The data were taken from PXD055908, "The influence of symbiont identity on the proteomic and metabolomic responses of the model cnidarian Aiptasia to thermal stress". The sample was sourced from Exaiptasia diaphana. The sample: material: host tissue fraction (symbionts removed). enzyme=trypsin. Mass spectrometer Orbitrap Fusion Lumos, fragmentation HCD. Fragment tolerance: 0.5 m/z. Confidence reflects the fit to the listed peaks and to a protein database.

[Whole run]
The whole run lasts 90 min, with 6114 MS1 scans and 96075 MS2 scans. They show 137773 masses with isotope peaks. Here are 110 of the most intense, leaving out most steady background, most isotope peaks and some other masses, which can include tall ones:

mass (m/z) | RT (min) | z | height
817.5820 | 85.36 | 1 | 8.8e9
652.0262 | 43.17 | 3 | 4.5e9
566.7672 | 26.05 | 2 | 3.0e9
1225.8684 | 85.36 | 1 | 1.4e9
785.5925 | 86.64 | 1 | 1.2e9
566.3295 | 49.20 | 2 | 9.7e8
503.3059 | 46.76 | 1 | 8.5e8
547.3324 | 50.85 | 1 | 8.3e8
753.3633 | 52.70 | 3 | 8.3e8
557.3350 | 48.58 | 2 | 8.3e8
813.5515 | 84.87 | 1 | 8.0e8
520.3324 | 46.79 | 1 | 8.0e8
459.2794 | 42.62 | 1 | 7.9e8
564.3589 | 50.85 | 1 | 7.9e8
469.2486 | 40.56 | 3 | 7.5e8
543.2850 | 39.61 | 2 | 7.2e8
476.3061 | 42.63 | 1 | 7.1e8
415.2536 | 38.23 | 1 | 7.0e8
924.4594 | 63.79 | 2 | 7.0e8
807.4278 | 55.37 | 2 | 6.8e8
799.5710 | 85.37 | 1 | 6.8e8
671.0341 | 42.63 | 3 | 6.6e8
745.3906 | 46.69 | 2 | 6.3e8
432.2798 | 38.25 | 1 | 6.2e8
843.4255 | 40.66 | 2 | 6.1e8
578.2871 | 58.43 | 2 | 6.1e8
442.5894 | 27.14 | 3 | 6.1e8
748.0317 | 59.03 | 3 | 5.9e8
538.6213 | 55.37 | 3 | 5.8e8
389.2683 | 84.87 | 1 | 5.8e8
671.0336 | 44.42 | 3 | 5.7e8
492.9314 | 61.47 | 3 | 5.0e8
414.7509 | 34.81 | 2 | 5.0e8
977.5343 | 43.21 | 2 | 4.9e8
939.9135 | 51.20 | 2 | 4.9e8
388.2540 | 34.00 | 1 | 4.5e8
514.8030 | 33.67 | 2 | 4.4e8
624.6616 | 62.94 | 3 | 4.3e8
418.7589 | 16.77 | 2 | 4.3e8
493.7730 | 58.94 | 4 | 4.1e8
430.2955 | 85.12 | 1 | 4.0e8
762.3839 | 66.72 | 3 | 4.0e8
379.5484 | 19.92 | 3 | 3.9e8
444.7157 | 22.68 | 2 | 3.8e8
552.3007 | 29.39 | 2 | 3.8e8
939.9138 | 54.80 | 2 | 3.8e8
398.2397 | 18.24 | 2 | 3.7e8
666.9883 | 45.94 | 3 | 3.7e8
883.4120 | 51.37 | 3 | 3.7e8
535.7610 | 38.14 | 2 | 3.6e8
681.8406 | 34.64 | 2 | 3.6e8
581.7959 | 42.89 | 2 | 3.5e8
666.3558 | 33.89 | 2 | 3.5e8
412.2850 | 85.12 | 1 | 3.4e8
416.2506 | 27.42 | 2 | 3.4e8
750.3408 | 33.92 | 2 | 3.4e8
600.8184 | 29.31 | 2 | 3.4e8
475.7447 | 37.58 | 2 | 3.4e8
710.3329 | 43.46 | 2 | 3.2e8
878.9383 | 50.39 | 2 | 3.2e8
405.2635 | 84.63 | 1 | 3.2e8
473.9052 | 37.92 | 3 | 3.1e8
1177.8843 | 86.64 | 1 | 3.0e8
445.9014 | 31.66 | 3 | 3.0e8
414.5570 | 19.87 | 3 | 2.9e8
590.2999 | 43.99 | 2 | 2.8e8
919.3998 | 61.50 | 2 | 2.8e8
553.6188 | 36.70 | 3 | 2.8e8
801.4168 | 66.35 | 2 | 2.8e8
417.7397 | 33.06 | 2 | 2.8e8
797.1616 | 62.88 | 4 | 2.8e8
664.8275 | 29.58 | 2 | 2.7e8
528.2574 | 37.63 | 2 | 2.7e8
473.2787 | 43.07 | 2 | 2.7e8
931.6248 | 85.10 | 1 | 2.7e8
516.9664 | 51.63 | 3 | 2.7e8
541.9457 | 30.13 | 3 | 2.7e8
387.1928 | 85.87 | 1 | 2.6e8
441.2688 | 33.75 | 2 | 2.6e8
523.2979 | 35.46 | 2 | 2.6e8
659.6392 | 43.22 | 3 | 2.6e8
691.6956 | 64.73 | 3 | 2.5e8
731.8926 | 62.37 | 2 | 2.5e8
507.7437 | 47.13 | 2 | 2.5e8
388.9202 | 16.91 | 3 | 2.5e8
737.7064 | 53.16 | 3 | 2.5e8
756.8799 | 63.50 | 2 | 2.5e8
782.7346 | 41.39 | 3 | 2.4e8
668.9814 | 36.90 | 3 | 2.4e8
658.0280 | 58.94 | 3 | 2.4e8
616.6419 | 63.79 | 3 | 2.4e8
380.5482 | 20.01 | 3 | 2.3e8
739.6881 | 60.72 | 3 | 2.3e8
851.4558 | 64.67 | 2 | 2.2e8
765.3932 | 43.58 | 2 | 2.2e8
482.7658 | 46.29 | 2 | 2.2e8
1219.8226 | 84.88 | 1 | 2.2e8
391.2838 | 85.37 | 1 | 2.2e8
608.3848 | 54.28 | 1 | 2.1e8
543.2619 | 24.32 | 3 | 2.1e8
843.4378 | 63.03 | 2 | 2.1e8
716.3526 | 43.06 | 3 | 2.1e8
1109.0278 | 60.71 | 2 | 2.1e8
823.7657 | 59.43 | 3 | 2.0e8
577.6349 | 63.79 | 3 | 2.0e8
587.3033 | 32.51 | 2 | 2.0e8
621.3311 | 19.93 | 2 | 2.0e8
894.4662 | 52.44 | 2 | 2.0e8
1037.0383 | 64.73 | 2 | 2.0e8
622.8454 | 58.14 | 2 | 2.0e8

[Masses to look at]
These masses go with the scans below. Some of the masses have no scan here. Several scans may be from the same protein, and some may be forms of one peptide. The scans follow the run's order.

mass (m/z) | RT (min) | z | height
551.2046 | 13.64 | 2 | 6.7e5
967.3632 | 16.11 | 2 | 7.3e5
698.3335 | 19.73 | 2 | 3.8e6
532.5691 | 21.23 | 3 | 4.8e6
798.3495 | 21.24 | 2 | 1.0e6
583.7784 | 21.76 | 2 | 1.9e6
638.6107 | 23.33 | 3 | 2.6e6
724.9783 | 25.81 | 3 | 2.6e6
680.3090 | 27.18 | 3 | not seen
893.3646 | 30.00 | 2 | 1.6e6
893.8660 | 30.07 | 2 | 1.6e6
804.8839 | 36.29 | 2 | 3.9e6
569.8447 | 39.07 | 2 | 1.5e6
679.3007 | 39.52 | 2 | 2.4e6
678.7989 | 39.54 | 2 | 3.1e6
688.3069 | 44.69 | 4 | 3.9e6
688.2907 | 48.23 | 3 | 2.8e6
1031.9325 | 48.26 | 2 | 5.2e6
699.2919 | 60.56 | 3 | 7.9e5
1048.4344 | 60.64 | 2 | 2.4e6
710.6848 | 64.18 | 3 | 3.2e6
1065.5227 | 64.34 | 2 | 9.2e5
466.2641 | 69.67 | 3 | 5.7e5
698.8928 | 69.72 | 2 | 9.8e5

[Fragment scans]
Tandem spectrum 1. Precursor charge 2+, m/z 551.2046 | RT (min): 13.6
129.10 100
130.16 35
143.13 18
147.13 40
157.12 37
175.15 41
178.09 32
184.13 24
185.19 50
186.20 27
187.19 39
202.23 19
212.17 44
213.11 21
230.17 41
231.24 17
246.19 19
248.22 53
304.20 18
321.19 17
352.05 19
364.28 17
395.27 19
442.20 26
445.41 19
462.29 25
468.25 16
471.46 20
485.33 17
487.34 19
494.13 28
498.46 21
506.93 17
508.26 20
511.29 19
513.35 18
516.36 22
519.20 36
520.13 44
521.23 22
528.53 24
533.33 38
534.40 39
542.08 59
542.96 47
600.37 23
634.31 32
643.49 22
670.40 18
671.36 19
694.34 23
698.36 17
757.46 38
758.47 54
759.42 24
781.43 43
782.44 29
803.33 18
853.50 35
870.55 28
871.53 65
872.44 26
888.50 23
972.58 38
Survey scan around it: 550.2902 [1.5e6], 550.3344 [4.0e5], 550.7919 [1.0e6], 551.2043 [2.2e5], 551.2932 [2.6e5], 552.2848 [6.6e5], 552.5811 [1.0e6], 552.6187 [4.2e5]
Fragment annotation:
y1-H2O	157.12
y1	175.15
b2	321.19
b3	468.25
y7 2+	471.46
y4	520.13
precursor-H2O 2+	542.08
y5	634.31
y6	781.43
Call: C(+57.02)C(+57.02)FNGC(+57.02)QR
Certainty: 90%
Protein: Uncharacterized protein (A0A913YQH4)

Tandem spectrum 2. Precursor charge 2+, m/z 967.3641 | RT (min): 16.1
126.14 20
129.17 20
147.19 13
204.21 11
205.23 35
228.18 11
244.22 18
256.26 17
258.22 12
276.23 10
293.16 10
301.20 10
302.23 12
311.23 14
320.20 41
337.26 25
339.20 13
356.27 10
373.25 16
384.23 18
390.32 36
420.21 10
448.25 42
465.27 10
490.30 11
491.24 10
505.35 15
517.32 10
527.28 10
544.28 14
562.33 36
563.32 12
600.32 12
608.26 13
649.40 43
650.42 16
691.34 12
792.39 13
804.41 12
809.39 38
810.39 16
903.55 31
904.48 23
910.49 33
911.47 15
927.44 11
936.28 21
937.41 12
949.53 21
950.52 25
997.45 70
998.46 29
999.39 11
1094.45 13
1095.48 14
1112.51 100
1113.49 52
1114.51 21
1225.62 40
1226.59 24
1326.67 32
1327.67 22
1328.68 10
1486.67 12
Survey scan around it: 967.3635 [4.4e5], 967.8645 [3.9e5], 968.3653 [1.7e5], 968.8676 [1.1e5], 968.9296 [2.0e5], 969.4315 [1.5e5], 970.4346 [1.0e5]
Fragment annotation:
y1-H2O	129.17
y1	147.19
b2	205.23
y2-H2O	258.22
y2	276.23
b3-H2O	302.23
b3	320.20
y3-NH3	373.25
y3	390.32
a4	420.21
b4	448.25
y4	505.35
y5-H2O	544.28
y5	562.33
y5 13C	563.32
b5	608.26
y6	649.40
y6 13C	650.42
b6-H2O	691.34
y7-NH3	792.39
b7-H2O	804.41
y7	809.39
y7 13C	810.39
y8	910.49
y8 13C	911.47
y9	997.45
y9 13C	998.46
y10-NH3	1095.48
y10	1112.51
y10 13C	1113.49
y11	1225.62
y11 13C	1226.59
y12	1326.67
y12 13C	1327.67
y13	1486.67
Call: M(+15.99)GDQC(+57.02)TIDSTC(+57.02)SGDNEK
Certainty: 99%
Protein: Uncharacterized protein (A0A913YQH4)

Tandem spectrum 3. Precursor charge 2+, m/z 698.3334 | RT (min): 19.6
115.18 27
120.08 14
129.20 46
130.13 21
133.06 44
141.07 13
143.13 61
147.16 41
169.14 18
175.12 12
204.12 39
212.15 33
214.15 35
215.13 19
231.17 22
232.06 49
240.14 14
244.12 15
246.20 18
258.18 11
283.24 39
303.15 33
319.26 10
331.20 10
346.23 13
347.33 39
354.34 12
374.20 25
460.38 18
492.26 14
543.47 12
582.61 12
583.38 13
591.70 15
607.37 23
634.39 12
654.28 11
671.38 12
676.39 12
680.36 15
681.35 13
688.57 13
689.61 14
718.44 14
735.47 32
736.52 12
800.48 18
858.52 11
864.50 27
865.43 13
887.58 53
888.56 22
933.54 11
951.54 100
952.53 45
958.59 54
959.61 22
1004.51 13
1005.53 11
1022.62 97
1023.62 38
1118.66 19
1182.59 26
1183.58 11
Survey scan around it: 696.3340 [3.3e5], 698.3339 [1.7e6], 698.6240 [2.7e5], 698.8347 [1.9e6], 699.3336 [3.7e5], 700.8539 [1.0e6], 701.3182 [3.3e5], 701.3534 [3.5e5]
Fragment annotation:
a2	115.18
y1-H2O	129.20
b2	143.13
y1	147.16
b3	214.15
y2	246.20
a4	346.23
y3	347.33
b4	374.20
y4	460.38
y5	607.37
precursor-H2O 2+	689.61
y6-NH3	718.44
y6	735.47
y6 13C	736.52
y7	864.50
y7 13C	865.43
y8-H2O	933.54
y8	951.54
y8 13C	952.53
y9-H2O	1004.51
y9	1022.62
y9 13C	1023.62
y10	1182.59
y10 13C	1183.58
Call: AAAC(+57.02)ASEQM(+15.99)ITVK
Certainty: 99%
Protein: Uncharacterized protein (A0A913YQH4)

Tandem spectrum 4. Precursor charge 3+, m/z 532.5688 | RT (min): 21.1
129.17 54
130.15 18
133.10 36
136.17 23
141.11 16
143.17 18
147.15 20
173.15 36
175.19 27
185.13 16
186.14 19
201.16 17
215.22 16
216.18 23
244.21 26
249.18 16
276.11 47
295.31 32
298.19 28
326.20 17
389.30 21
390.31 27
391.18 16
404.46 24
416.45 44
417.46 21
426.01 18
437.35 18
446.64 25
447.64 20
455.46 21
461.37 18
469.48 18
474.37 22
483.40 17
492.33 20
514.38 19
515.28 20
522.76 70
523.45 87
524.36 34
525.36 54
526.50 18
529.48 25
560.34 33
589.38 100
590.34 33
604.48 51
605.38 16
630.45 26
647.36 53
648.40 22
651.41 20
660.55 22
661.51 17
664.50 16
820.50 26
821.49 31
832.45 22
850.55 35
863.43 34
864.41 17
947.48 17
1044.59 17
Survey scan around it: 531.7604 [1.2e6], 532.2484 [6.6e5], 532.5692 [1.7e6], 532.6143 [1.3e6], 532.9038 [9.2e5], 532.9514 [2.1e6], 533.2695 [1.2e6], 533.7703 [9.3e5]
Fragment annotation:
imm Y	136.17
y1	175.19
b2	276.11
b3	389.30
y8 2+	474.37
y9 2+	522.76
y4	560.34
y10 2+	604.48
y5	647.36
y5 13C	648.40
b7	821.49
y7	832.45
y8	947.48
y9	1044.59
Call: DC(+57.02)LYPDGKSPC(+57.02)QR
Certainty: 99%
Protein: Uncharacterized protein (A0A913YQH4)

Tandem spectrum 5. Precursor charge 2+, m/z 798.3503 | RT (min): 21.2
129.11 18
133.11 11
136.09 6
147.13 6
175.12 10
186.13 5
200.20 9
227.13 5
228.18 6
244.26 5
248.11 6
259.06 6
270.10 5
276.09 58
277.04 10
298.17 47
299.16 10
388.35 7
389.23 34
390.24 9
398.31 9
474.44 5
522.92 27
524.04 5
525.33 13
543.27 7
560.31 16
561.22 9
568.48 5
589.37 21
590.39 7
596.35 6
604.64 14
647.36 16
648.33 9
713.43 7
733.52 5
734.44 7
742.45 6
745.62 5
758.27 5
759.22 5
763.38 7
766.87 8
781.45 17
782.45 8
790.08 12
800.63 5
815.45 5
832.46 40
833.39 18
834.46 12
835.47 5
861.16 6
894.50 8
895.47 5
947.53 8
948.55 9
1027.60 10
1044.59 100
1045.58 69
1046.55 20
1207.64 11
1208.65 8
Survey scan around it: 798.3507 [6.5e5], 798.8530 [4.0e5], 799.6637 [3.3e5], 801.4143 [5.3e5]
The same neutral mass as scan 4, in a different charge state and at about the same time. Recurring here: scan 4's y4, y5, y7, y8, y8 2+, y9, y9 2+ and y10 2+.
Fragment annotation:
imm Y	136.09
y1	175.12
a2	248.11
b2-NH3	259.06
b2	276.09
y6 2+	388.35
b3	389.23
b3 13C	390.24
y8 2+	474.44
y9 2+	522.92
y4-NH3	543.27
y4	560.31
y10 2+	604.64
y5	647.36
y7-NH3	815.45
y7	832.46
y7 13C	833.39
y8	947.53
y9-NH3	1027.60
y9	1044.59
y9 13C	1045.58
y10	1207.64
y10 13C	1208.65
Call: DC(+57.02)LYPDGKSPC(+57.02)QR
Certainty: 99%
Protein: Uncharacterized protein (A0A913YQH4)

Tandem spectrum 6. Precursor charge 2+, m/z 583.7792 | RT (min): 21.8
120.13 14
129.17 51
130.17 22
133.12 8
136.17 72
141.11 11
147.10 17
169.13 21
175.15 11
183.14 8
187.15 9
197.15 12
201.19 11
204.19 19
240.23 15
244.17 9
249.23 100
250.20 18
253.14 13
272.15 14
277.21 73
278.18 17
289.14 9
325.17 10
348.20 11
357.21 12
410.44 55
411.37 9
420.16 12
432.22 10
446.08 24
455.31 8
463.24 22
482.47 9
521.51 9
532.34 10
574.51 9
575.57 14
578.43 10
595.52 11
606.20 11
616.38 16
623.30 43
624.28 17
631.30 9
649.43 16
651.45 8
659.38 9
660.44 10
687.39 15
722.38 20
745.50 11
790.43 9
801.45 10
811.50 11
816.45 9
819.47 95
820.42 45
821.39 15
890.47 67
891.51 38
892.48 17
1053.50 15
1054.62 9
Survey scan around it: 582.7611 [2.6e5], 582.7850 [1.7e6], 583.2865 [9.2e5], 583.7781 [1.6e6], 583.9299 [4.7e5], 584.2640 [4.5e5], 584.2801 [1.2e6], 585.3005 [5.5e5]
Fragment annotation:
y1-H2O	129.17
imm Y	136.17
y1	147.10
y2-NH3	187.15
y2	204.19
a2	249.23
b2	277.21
b3	348.20
y8 2+	410.44
y5	463.24
y6	623.30
y6 13C	624.28
y7	722.38
y8	819.47
y8 13C	820.42
y9	890.47
y9 13C	891.51
y10	1053.50
y10 13C	1054.62
Call: IYAPVC(+57.02)GSDGK
Certainty: 99%
Protein: Uncharacterized protein (A0A913YQH4)

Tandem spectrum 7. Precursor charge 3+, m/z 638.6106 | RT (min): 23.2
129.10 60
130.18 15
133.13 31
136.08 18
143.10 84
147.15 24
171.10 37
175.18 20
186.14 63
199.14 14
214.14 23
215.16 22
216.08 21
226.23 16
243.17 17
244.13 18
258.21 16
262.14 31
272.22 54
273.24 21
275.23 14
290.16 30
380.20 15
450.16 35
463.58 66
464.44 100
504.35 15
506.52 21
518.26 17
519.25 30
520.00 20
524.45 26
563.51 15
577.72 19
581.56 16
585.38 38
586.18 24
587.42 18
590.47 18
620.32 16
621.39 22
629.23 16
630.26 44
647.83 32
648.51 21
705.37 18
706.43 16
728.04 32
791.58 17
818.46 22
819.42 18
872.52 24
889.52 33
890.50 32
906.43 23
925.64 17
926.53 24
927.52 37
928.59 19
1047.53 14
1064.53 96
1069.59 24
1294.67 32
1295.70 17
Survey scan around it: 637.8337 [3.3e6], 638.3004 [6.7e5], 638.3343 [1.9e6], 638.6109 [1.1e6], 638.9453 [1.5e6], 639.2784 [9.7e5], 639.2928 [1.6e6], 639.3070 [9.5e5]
Fragment annotation:
y1-H2O	129.10
imm Y	136.08
a2	143.10
y1	147.15
b2	171.10
y2-NH3	258.21
y2	275.23
y4	518.26
y9-H2O 2+	590.47
b5	620.32
y10 2+	647.83
y11 2+	728.04
y6	791.58
y13 2+	872.52
y7	906.43
y8	1069.59
y10	1294.67
y10 13C	1295.70
Call: AVC(+57.02)EC(+57.02)PQYDC(+57.02)LNEKK
Certainty: 99%
Protein: Uncharacterized protein (A0A913YQH4)

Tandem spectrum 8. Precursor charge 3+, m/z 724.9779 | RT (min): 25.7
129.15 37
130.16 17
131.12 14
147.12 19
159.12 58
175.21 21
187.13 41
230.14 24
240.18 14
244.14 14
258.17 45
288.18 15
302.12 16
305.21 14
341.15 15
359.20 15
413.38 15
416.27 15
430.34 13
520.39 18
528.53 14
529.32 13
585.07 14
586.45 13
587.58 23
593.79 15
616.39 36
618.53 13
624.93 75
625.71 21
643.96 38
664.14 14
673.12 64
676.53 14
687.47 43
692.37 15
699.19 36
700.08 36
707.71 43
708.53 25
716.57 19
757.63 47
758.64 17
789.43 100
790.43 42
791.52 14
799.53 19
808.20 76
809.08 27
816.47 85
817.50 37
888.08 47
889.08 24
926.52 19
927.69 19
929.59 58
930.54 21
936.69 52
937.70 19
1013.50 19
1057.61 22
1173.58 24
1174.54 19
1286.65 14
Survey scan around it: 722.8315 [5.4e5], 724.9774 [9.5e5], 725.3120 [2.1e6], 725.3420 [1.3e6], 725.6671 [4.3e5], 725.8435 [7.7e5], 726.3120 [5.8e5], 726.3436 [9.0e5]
Fragment annotation:
a2	159.12
y1	175.21
b2	187.13
b3	302.12
y9 2+	587.58
y10 2+	643.96
y5	692.37
y11 2+	707.71
y12 2+	757.63
y6	789.43
y6 13C	790.43
y13 2+	808.20
y14 2+	888.08
y7	926.52
y15 2+	936.69
y8	1013.50
y9	1173.58
y9 13C	1174.54
y10	1286.65
Call: DADPC(+57.02)TVQLC(+57.02)SHPQQTC(+57.02)R
Certainty: 99%
Protein: Uncharacterized protein (A0A913YQH4)

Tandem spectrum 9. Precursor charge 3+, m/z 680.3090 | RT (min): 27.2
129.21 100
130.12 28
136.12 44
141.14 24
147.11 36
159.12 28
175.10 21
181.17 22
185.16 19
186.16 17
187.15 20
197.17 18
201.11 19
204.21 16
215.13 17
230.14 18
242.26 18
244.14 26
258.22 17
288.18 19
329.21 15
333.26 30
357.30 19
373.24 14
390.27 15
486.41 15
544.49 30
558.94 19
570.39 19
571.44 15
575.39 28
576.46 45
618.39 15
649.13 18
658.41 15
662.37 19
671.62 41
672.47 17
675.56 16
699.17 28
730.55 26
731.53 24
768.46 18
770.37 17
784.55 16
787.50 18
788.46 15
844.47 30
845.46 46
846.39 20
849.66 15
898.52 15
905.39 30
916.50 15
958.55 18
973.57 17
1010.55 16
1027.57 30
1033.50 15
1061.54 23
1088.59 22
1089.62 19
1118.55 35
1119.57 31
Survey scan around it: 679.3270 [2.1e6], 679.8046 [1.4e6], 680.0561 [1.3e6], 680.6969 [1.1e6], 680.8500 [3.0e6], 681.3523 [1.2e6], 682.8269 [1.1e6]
Fragment annotation:
y1-H2O	129.21
imm Y	136.12
y1	147.11
y5	570.39
y6	730.55
y7	845.46
y7 13C	846.39
y8	973.57
y9	1088.59
y9 13C	1089.62
Call: YQNDVC(+57.02)AVDQDC(+57.02)PGIRK selected as M+1
Certainty: 70%
Protein: Uncharacterized protein (A0A913YQH4), if the peptide is right

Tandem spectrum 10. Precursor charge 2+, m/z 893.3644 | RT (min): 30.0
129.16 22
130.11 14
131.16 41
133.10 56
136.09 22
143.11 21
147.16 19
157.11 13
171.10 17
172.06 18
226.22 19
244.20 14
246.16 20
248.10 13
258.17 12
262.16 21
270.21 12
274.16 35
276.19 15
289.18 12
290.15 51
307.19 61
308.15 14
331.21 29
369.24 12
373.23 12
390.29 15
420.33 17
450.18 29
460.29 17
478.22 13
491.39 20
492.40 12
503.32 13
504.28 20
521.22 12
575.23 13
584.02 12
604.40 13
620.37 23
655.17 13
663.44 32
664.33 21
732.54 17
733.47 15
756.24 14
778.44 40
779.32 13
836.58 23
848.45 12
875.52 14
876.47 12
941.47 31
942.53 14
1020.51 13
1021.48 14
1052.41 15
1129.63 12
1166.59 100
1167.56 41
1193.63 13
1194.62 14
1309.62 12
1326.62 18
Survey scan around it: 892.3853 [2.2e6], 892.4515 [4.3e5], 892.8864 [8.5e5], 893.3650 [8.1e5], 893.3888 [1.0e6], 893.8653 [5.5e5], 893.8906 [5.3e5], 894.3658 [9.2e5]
Compared with scan 7, the neutral mass is about 128.10 Da lighter. Recurring here: scan 7's b2, b5 and y1. Moved by the same mass: that scan's y4 to 390.29 (y3 here), y6 to 663.44 (y5 here), y7 to 778.44 (y6 here), y8 to 941.47 (y7 here), y10 to 1166.59 (y9 here).
Fragment annotation:
y1-H2O	129.16
imm Y	136.09
a2	143.11
y1	147.16
b2	171.10
y2-H2O	258.17
y2	276.19
b3	331.21
y3-NH3	373.23
y3	390.29
b4	460.29
y4	503.32
y9 2+	584.02
b5	620.37
y5	663.44
y6	778.44
y6 13C	779.32
y7	941.47
y7 13C	942.53
y9	1166.59
y9 13C	1167.56
y10-NH3	1309.62
y10	1326.62
Call: AVC(+57.02)EC(+57.02)PQYDC(+57.02)LNEK
Certainty: 99%
Protein: Uncharacterized protein (A0A913YQH4)

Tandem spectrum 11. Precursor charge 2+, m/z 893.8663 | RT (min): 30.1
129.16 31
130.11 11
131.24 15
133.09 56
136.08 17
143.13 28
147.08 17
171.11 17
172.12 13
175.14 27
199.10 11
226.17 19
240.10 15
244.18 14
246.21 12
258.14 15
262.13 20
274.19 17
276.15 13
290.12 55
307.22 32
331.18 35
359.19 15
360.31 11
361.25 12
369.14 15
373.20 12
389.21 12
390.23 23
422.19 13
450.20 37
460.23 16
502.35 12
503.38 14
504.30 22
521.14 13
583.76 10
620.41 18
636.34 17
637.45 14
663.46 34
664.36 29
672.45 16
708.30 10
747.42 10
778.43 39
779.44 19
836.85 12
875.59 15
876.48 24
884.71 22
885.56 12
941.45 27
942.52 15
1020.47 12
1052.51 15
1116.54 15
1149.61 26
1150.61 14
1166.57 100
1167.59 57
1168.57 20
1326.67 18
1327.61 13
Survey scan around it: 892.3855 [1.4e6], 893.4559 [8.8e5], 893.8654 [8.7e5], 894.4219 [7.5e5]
Fragment annotation:
y1-H2O	129.16
imm Y	136.08
a2	143.13
y1	147.08
b2	171.11
y2	276.15
b3	331.18
y3-NH3	373.20
y3	390.23
b4	460.23
y4	503.38
y9 2+	583.76
b5	620.41
y5	663.46
y6	778.43
y6 13C	779.44
precursor-H2O 2+	884.71
y7	941.45
y7 13C	942.52
y8-NH3	1052.51
y9	1166.57
y9 13C	1167.59
y10	1326.67
y10 13C	1327.61
Call: AVC(+57.02)EC(+57.02)PQYDC(+57.02)LNEK selected as M+1
Certainty: 99%
Protein: Uncharacterized protein (A0A913YQH4)

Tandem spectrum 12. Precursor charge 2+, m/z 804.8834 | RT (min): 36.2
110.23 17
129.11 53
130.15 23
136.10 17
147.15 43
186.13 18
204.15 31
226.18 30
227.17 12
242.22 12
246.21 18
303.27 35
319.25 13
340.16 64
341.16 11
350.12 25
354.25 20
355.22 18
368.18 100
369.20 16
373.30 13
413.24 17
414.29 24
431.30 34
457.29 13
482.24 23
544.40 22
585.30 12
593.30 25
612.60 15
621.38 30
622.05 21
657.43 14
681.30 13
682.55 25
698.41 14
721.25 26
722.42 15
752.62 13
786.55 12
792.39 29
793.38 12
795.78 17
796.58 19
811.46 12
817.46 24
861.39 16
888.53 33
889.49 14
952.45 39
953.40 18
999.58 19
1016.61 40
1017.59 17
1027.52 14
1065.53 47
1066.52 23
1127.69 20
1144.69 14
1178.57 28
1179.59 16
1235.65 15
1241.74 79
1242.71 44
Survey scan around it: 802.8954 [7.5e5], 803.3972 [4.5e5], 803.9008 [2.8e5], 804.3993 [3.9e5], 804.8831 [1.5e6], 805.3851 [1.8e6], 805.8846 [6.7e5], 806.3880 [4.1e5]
Fragment annotation:
imm H	110.23
y1-H2O	129.11
y1	147.15
y2	246.21
y3	303.27
a3	340.16
b3-H2O	350.12
b3	368.18
b3 13C	369.20
y4-H2O	413.24
y4-NH3	414.29
y4	431.30
y5	544.40
b5	593.30
y11 2+	621.38
y6	657.43
b12 2+	682.55
b6	721.25
b6 13C	722.42
b7	792.39
b7 13C	793.38
y7	817.46
y8	888.53
y8 13C	889.49
b8	952.45
b8 13C	953.40
y9-NH3	999.58
y9	1016.61
y9 13C	1017.59
b9	1065.53
b9 13C	1066.52
y10-NH3	1127.69
y10	1144.69
b10	1178.57
b10 13C	1179.59
y11	1241.74
y11 13C	1242.71
Call: C(+39.99)SHPQQAC(+57.02)LLQGVK
Certainty: 70%
Protein: Uncharacterized protein (A0A913YQH4), if the peptide is right

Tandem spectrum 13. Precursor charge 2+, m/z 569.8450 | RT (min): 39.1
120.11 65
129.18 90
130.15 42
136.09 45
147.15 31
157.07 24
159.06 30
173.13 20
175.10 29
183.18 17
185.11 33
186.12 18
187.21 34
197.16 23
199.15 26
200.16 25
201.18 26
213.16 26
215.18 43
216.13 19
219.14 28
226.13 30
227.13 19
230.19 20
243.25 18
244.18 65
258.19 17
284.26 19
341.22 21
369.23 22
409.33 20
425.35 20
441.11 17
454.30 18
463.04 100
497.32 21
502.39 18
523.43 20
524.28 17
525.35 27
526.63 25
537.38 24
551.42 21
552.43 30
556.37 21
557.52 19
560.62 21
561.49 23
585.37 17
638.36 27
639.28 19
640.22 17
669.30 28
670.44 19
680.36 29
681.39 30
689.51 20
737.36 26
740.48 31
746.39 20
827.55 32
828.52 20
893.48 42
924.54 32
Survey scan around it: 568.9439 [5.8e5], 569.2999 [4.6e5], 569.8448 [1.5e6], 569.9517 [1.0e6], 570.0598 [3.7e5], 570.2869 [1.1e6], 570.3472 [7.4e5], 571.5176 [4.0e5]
Fragment annotation:
y1-H2O	129.18
y1	147.15
a2	187.21
b2-H2O	197.16
b2	215.18
y2-H2O	226.13
y2	244.18
a3	284.26
y9 2+	463.04
y5	556.37
y6	669.30
y7	740.48
y8	827.55
y8 13C	828.52
y9	924.54
Call: LTPSAIAQIPK
Certainty: 99%
Protein: RING-type E3 ubiquitin transferase (A0A913WPC7)

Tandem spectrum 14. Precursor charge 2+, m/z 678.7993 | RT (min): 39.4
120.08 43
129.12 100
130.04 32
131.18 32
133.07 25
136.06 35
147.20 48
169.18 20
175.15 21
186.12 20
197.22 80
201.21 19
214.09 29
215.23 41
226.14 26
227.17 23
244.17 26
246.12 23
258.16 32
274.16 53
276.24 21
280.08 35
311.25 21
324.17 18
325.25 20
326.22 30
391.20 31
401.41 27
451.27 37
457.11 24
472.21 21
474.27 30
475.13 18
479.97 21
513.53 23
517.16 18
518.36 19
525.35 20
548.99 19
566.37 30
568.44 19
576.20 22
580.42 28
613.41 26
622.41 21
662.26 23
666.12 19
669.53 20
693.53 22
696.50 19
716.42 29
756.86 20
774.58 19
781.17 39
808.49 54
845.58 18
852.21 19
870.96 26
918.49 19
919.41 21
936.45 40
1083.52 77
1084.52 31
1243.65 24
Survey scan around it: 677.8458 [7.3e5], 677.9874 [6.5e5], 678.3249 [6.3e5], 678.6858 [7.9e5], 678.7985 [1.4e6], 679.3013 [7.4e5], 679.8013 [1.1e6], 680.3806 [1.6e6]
Fragment annotation:
imm F	120.08
y1-H2O	129.12
y1	147.20
y2-H2O	186.12
a2	246.12
b2	274.16
y4	451.27
y5	580.42
y10 2+	622.41
y6	693.53
y7	808.49
y8-H2O	918.49
y8-NH3	919.41
y8	936.45
y9	1083.52
y9 13C	1084.52
y10	1243.65
Call: IC(+57.02)FQDIEC(+57.02)SGK
Certainty: 99%
Protein: Uncharacterized protein (A0A913YQH4)

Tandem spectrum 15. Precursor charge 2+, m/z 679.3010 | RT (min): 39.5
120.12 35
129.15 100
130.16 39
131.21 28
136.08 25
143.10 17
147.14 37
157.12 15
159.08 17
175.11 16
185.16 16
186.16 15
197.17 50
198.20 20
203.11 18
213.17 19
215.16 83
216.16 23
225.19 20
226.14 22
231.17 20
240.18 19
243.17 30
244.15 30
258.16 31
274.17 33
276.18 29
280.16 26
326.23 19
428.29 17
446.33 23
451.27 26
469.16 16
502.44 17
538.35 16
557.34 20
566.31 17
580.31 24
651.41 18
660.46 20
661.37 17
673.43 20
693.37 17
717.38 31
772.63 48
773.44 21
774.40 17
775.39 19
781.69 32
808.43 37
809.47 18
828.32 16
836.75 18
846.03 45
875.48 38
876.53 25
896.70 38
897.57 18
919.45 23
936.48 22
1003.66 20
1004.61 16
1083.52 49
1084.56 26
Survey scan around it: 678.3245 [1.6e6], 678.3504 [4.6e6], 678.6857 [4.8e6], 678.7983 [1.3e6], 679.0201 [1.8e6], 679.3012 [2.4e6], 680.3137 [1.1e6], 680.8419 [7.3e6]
Fragment annotation:
imm F	120.12
y1-H2O	129.15
y1	147.14
b2	274.17
y4	451.27
y5	580.31
y6	693.37
y7	808.43
y7 13C	809.47
y8-NH3	919.45
y8	936.48
y9	1083.52
y9 13C	1084.56
Call: IC(+57.02)FQDIEC(+57.02)SGK selected as M+1
Certainty: 99%
Protein: Uncharacterized protein (A0A913YQH4)

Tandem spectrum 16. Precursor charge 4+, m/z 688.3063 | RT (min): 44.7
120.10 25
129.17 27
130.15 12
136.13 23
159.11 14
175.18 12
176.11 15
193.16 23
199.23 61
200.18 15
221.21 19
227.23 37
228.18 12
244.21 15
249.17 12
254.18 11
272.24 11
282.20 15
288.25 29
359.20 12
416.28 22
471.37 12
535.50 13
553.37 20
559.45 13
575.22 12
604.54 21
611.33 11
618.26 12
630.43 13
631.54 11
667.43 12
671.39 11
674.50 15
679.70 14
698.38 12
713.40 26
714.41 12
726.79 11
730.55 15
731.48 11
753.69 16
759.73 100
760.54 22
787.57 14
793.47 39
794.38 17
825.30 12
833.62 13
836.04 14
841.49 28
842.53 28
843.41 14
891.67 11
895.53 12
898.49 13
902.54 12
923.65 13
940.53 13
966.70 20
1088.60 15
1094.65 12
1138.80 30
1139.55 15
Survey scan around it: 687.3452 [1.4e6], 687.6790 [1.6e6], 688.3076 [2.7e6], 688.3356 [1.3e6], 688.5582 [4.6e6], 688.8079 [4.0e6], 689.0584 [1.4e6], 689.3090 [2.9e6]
Fragment annotation:
imm F	120.10
imm Y	136.13
y1	175.18
a2	199.23
b2	227.23
y2-H2O	254.18
y2	272.24
y3	359.20
y4	416.28
y9 2+	535.50
y5	553.37
y11 2+	674.50
y6	713.40
y6 13C	714.41
y19 3+	759.73
y20 3+	793.47
y14 2+	833.62
y7 or b14 2+	841.49
y8	940.53
y16 2+	966.70
y19 2+	1138.80
Call: ILFTPSC(+57.02)HENGFYDEVQC(+57.02)HGSPR
Certainty: 99%
Protein: Uncharacterized protein (A0A913YQH4)

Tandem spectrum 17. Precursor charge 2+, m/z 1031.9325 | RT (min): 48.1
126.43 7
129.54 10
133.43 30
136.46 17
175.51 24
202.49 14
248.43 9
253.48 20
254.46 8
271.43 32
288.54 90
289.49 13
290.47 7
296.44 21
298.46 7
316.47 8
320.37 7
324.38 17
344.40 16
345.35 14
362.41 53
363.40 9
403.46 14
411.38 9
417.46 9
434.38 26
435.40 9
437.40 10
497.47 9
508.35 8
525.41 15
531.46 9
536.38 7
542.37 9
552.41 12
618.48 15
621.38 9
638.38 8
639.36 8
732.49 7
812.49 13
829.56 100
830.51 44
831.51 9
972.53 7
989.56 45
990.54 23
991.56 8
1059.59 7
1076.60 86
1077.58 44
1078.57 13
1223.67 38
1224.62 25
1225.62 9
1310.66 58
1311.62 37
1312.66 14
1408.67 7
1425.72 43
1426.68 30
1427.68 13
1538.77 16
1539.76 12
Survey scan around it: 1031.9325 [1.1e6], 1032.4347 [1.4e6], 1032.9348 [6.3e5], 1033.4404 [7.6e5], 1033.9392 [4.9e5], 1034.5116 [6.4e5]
Fragment annotation:
b3	362.41
b3 13C	363.40
y3	403.46
b4-NH3	508.35
b4	525.41
y4	531.46
y5	618.48
b5-NH3	621.38
b5	638.38
y6	732.49
y7-NH3 or a7	812.49
y7	829.56
y7 13C	830.51
y8-NH3	972.53
y8	989.56
y8 13C	990.54
y9-NH3	1059.59
y9	1076.60
y9 13C	1077.58
y10	1223.67
y10 13C	1224.62
y11	1310.66
y11 13C	1311.62
y12-NH3	1408.67
y12	1425.72
y12 13C	1426.68
y13	1538.77
y13 13C	1539.76
Call: NSC(+57.02)YLDSFSC(+57.02)PNSQDIR
Certainty: 99%
Protein: Uncharacterized protein (A0A913YQH4)

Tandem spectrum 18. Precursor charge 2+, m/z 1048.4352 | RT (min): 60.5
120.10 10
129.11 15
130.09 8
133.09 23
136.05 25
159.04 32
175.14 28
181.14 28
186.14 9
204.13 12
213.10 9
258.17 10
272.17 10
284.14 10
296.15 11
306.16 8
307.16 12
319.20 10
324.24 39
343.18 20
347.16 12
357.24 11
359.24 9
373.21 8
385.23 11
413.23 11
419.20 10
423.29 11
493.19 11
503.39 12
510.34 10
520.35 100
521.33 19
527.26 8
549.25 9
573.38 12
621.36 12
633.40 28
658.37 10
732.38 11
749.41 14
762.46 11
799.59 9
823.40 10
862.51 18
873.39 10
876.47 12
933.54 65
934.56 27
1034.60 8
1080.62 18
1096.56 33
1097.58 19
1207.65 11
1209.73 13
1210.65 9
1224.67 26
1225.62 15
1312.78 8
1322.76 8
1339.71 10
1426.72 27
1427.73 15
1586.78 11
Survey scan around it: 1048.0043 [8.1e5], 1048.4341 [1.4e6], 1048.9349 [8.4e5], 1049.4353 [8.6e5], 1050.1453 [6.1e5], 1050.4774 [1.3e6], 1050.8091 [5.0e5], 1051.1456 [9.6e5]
Fragment annotation:
imm F	120.10
imm W	159.04
y1	175.14
y2-H2O	258.17
a2	296.15
b2-H2O	306.16
b2	324.24
y3	423.29
y4-NH3	503.39
b3	510.34
y4	520.35
y4 13C	521.33
y5	633.40
y6	762.46
y7	876.47
y8	933.54
y8 13C	934.56
y9	1096.56
y9 13C	1097.58
y10-NH3	1207.65
y10	1224.67
y10 13C	1225.62
y11	1339.71
y12	1426.72
y12 13C	1427.73
y13	1586.78
Call: YC(+57.02)WC(+57.02)SDQYGNELPFTR
Certainty: 99%
Protein: Uncharacterized protein (A0A913YQH4)

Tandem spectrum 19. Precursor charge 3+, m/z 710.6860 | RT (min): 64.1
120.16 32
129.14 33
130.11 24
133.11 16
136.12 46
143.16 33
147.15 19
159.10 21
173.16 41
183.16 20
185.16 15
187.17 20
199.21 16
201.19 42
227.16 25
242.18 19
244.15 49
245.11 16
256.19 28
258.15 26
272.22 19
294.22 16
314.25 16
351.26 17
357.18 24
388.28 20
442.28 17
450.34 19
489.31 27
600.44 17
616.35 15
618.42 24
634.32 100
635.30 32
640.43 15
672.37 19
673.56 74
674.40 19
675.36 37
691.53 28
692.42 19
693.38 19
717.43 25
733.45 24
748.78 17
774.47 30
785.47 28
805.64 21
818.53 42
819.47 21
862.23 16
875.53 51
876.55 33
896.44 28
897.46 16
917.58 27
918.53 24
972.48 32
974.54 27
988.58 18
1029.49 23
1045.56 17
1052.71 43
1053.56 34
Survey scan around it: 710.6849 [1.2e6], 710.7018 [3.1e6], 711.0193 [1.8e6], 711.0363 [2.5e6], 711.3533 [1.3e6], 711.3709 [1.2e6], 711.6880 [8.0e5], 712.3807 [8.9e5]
Fragment annotation:
y1-H2O	129.14
imm Y	136.12
y1	147.15
b2-NH3	227.16
b2	244.15
y2-H2O	258.15
b3	357.18
y5	634.32
y5 13C	635.30
b6	672.37
y12 2+	673.56
y6	733.45
b7 or y14-H2O 2+	785.47
y7	896.44
y7 13C	897.46
Call: DQLADELPPVGVYVPTC(+57.02)EK
Certainty: 99%
Protein: Uncharacterized protein (A0A913YQH4)

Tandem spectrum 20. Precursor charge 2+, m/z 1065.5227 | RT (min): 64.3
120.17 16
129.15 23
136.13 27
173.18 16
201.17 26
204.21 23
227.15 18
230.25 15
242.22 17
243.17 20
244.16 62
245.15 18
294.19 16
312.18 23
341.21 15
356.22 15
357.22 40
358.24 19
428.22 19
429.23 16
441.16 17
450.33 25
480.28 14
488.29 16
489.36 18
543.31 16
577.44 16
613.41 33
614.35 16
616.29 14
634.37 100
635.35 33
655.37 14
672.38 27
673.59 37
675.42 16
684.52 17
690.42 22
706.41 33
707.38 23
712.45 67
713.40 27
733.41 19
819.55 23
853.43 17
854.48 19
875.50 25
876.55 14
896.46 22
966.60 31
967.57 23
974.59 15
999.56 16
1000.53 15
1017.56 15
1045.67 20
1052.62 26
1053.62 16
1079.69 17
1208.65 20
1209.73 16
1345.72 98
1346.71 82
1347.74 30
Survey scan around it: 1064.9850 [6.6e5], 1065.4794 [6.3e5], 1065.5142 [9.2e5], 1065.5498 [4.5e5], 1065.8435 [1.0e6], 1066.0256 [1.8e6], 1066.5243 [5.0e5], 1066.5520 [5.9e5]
The same neutral mass as scan 19, at another charge and at about the same time. The peaks in common include scan 19's b2, b3, b6, y5, y6, y7 and y12 2+.
Fragment annotation:
y1-H2O	129.15
imm Y	136.13
b2-NH3	227.15
b2	244.16
b3	357.22
b4	428.22
b5	543.31
y5	634.37
y5 13C	635.35
b6-NH3	655.37
b6	672.38
y12 2+	673.59
y6	733.41
a8	854.48
y7	896.46
y9	1052.62
y9 13C	1053.62
y12	1345.72
y12 13C	1346.71
Call: DQLADELPPVGVYVPTC(+57.02)EK
Certainty: 99%
Protein: Uncharacterized protein (A0A913YQH4)

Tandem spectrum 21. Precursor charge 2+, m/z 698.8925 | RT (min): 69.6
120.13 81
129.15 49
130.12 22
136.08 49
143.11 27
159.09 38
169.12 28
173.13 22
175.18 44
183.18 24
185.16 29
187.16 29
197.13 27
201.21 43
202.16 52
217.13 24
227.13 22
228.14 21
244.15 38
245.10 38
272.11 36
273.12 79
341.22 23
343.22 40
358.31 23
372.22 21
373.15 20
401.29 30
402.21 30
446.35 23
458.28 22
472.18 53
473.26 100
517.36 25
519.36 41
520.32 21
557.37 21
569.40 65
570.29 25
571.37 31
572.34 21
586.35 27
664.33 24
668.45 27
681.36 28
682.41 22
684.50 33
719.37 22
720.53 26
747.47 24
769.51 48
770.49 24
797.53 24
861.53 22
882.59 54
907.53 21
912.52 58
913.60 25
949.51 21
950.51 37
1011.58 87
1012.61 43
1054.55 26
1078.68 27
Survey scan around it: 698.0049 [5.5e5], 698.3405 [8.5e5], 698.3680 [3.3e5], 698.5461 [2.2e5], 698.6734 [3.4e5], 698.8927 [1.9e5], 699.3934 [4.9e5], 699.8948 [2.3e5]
Fragment annotation:
y1	175.18
b2	202.16
y2	272.11
b3	273.12
y3	343.22
a4	358.31
y4	458.28
y5	571.37
y6	684.50
y7	797.53
y8	912.52
y8 13C	913.60
y9	1011.58
y9 13C	1012.61
b10	1054.55
Call: SNAIVDLILDAPR
Certainty: 99%
Protein: RING-type E3 ubiquitin transferase (A0A913WPC7)

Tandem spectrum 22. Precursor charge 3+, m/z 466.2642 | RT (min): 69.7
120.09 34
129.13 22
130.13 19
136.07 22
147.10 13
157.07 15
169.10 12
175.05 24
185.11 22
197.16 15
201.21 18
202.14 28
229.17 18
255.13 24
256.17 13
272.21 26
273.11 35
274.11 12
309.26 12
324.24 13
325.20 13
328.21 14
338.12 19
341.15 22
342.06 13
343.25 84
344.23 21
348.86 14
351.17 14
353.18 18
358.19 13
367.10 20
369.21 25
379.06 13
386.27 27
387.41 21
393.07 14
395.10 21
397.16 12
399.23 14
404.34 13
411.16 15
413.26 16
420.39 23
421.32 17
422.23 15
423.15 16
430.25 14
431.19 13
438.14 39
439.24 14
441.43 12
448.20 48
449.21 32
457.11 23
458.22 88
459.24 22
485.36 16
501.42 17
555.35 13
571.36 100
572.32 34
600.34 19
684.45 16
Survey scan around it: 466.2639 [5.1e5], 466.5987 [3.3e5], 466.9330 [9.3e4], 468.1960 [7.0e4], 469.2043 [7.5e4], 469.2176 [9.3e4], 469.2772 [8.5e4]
Same neutral mass as scan 21, in a different charge state and at about the same time. Shared peaks include that scan's b2, b3, y2, y3, y4, y5 and y6.
Fragment annotation:
b2-NH3	185.11
b2	202.14
b3-H2O or y2-NH3	255.13
y2	272.21
b3	273.11
y3	343.25
b4-NH3	369.21
b4	386.27
y4	458.22
y4 13C	459.24
b5	485.36
y5	571.36
y5 13C	572.32
b6	600.34
y6	684.45
Call: SNAIVDLILDAPR
Certainty: 99%
Protein: RING-type E3 ubiquitin transferase (A0A913WPC7)

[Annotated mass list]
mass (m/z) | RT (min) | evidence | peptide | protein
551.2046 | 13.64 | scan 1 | C(+57.02)C(+57.02)FNGC(+57.02)QR | Uncharacterized protein (A0A913YQH4)
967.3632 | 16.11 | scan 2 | M(+15.99)GDQC(+57.02)TIDSTC(+57.02)SGDNEK | Uncharacterized protein (A0A913YQH4)
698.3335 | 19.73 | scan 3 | AAAC(+57.02)ASEQM(+15.99)ITVK | Uncharacterized protein (A0A913YQH4)
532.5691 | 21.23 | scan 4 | DC(+57.02)LYPDGKSPC(+57.02)QR | Uncharacterized protein (A0A913YQH4)
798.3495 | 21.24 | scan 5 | DC(+57.02)LYPDGKSPC(+57.02)QR | Uncharacterized protein (A0A913YQH4)
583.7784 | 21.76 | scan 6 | IYAPVC(+57.02)GSDGK | Uncharacterized protein (A0A913YQH4)
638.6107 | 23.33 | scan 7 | AVC(+57.02)EC(+57.02)PQYDC(+57.02)LNEKK | Uncharacterized protein (A0A913YQH4)
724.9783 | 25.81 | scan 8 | DADPC(+57.02)TVQLC(+57.02)SHPQQTC(+57.02)R | Uncharacterized protein (A0A913YQH4)
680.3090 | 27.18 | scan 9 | YQNDVC(+57.02)AVDQDC(+57.02)PGIRK selected as M+1 (uncertain) | Uncharacterized protein (A0A913YQH4), if the peptide is right
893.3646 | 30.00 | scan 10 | AVC(+57.02)EC(+57.02)PQYDC(+57.02)LNEK | Uncharacterized protein (A0A913YQH4)
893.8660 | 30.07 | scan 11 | AVC(+57.02)EC(+57.02)PQYDC(+57.02)LNEK selected as M+1 | Uncharacterized protein (A0A913YQH4)
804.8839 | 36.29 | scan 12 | C(+39.99)SHPQQAC(+57.02)LLQGVK (uncertain) | Uncharacterized protein (A0A913YQH4), if the peptide is right
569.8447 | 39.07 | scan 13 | LTPSAIAQIPK | RING-type E3 ubiquitin transferase (A0A913WPC7)
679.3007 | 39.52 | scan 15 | IC(+57.02)FQDIEC(+57.02)SGK selected as M+1 | Uncharacterized protein (A0A913YQH4)
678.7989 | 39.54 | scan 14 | IC(+57.02)FQDIEC(+57.02)SGK | Uncharacterized protein (A0A913YQH4)
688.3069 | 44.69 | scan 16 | ILFTPSC(+57.02)HENGFYDEVQC(+57.02)HGSPR | Uncharacterized protein (A0A913YQH4)
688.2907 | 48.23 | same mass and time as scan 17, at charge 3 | NSC(+57.02)YLDSFSC(+57.02)PNSQDIR | Uncharacterized protein (A0A913YQH4)
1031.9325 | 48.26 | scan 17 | NSC(+57.02)YLDSFSC(+57.02)PNSQDIR | Uncharacterized protein (A0A913YQH4)
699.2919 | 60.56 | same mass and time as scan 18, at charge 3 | YC(+57.02)WC(+57.02)SDQYGNELPFTR | Uncharacterized protein (A0A913YQH4)
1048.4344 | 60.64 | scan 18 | YC(+57.02)WC(+57.02)SDQYGNELPFTR | Uncharacterized protein (A0A913YQH4)
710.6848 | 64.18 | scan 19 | DQLADELPPVGVYVPTC(+57.02)EK | Uncharacterized protein (A0A913YQH4)
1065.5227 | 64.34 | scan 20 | DQLADELPPVGVYVPTC(+57.02)EK | Uncharacterized protein (A0A913YQH4)
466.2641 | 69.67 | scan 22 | SNAIVDLILDAPR | RING-type E3 ubiquitin transferase (A0A913WPC7)
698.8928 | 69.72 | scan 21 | SNAIVDLILDAPR | RING-type E3 ubiquitin transferase (A0A913WPC7)

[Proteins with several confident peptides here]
- Scans 1, 2, 3, 4, 5, 6, 7, 8, 10, 11, 14, 15, 16, 17, 18, 19 and 20: 13 peptides of Uncharacterized protein (A0A913YQH4). These scans cover residues 43-53, 782-800, 1157-1169, 1249-1273, 1397-1409, 1747-1785, 2126-2142, 2174-2188, 2227-2244 and 2261-2271 of its 2401 residues. Scans 9 and 12 may belong here too.
- Scans 13, 21 and 22: 2 peptides of RING-type E3 ubiquitin transferase (A0A913WPC7). These scans cover residues 299-309 and 576-588 of its 992 residues.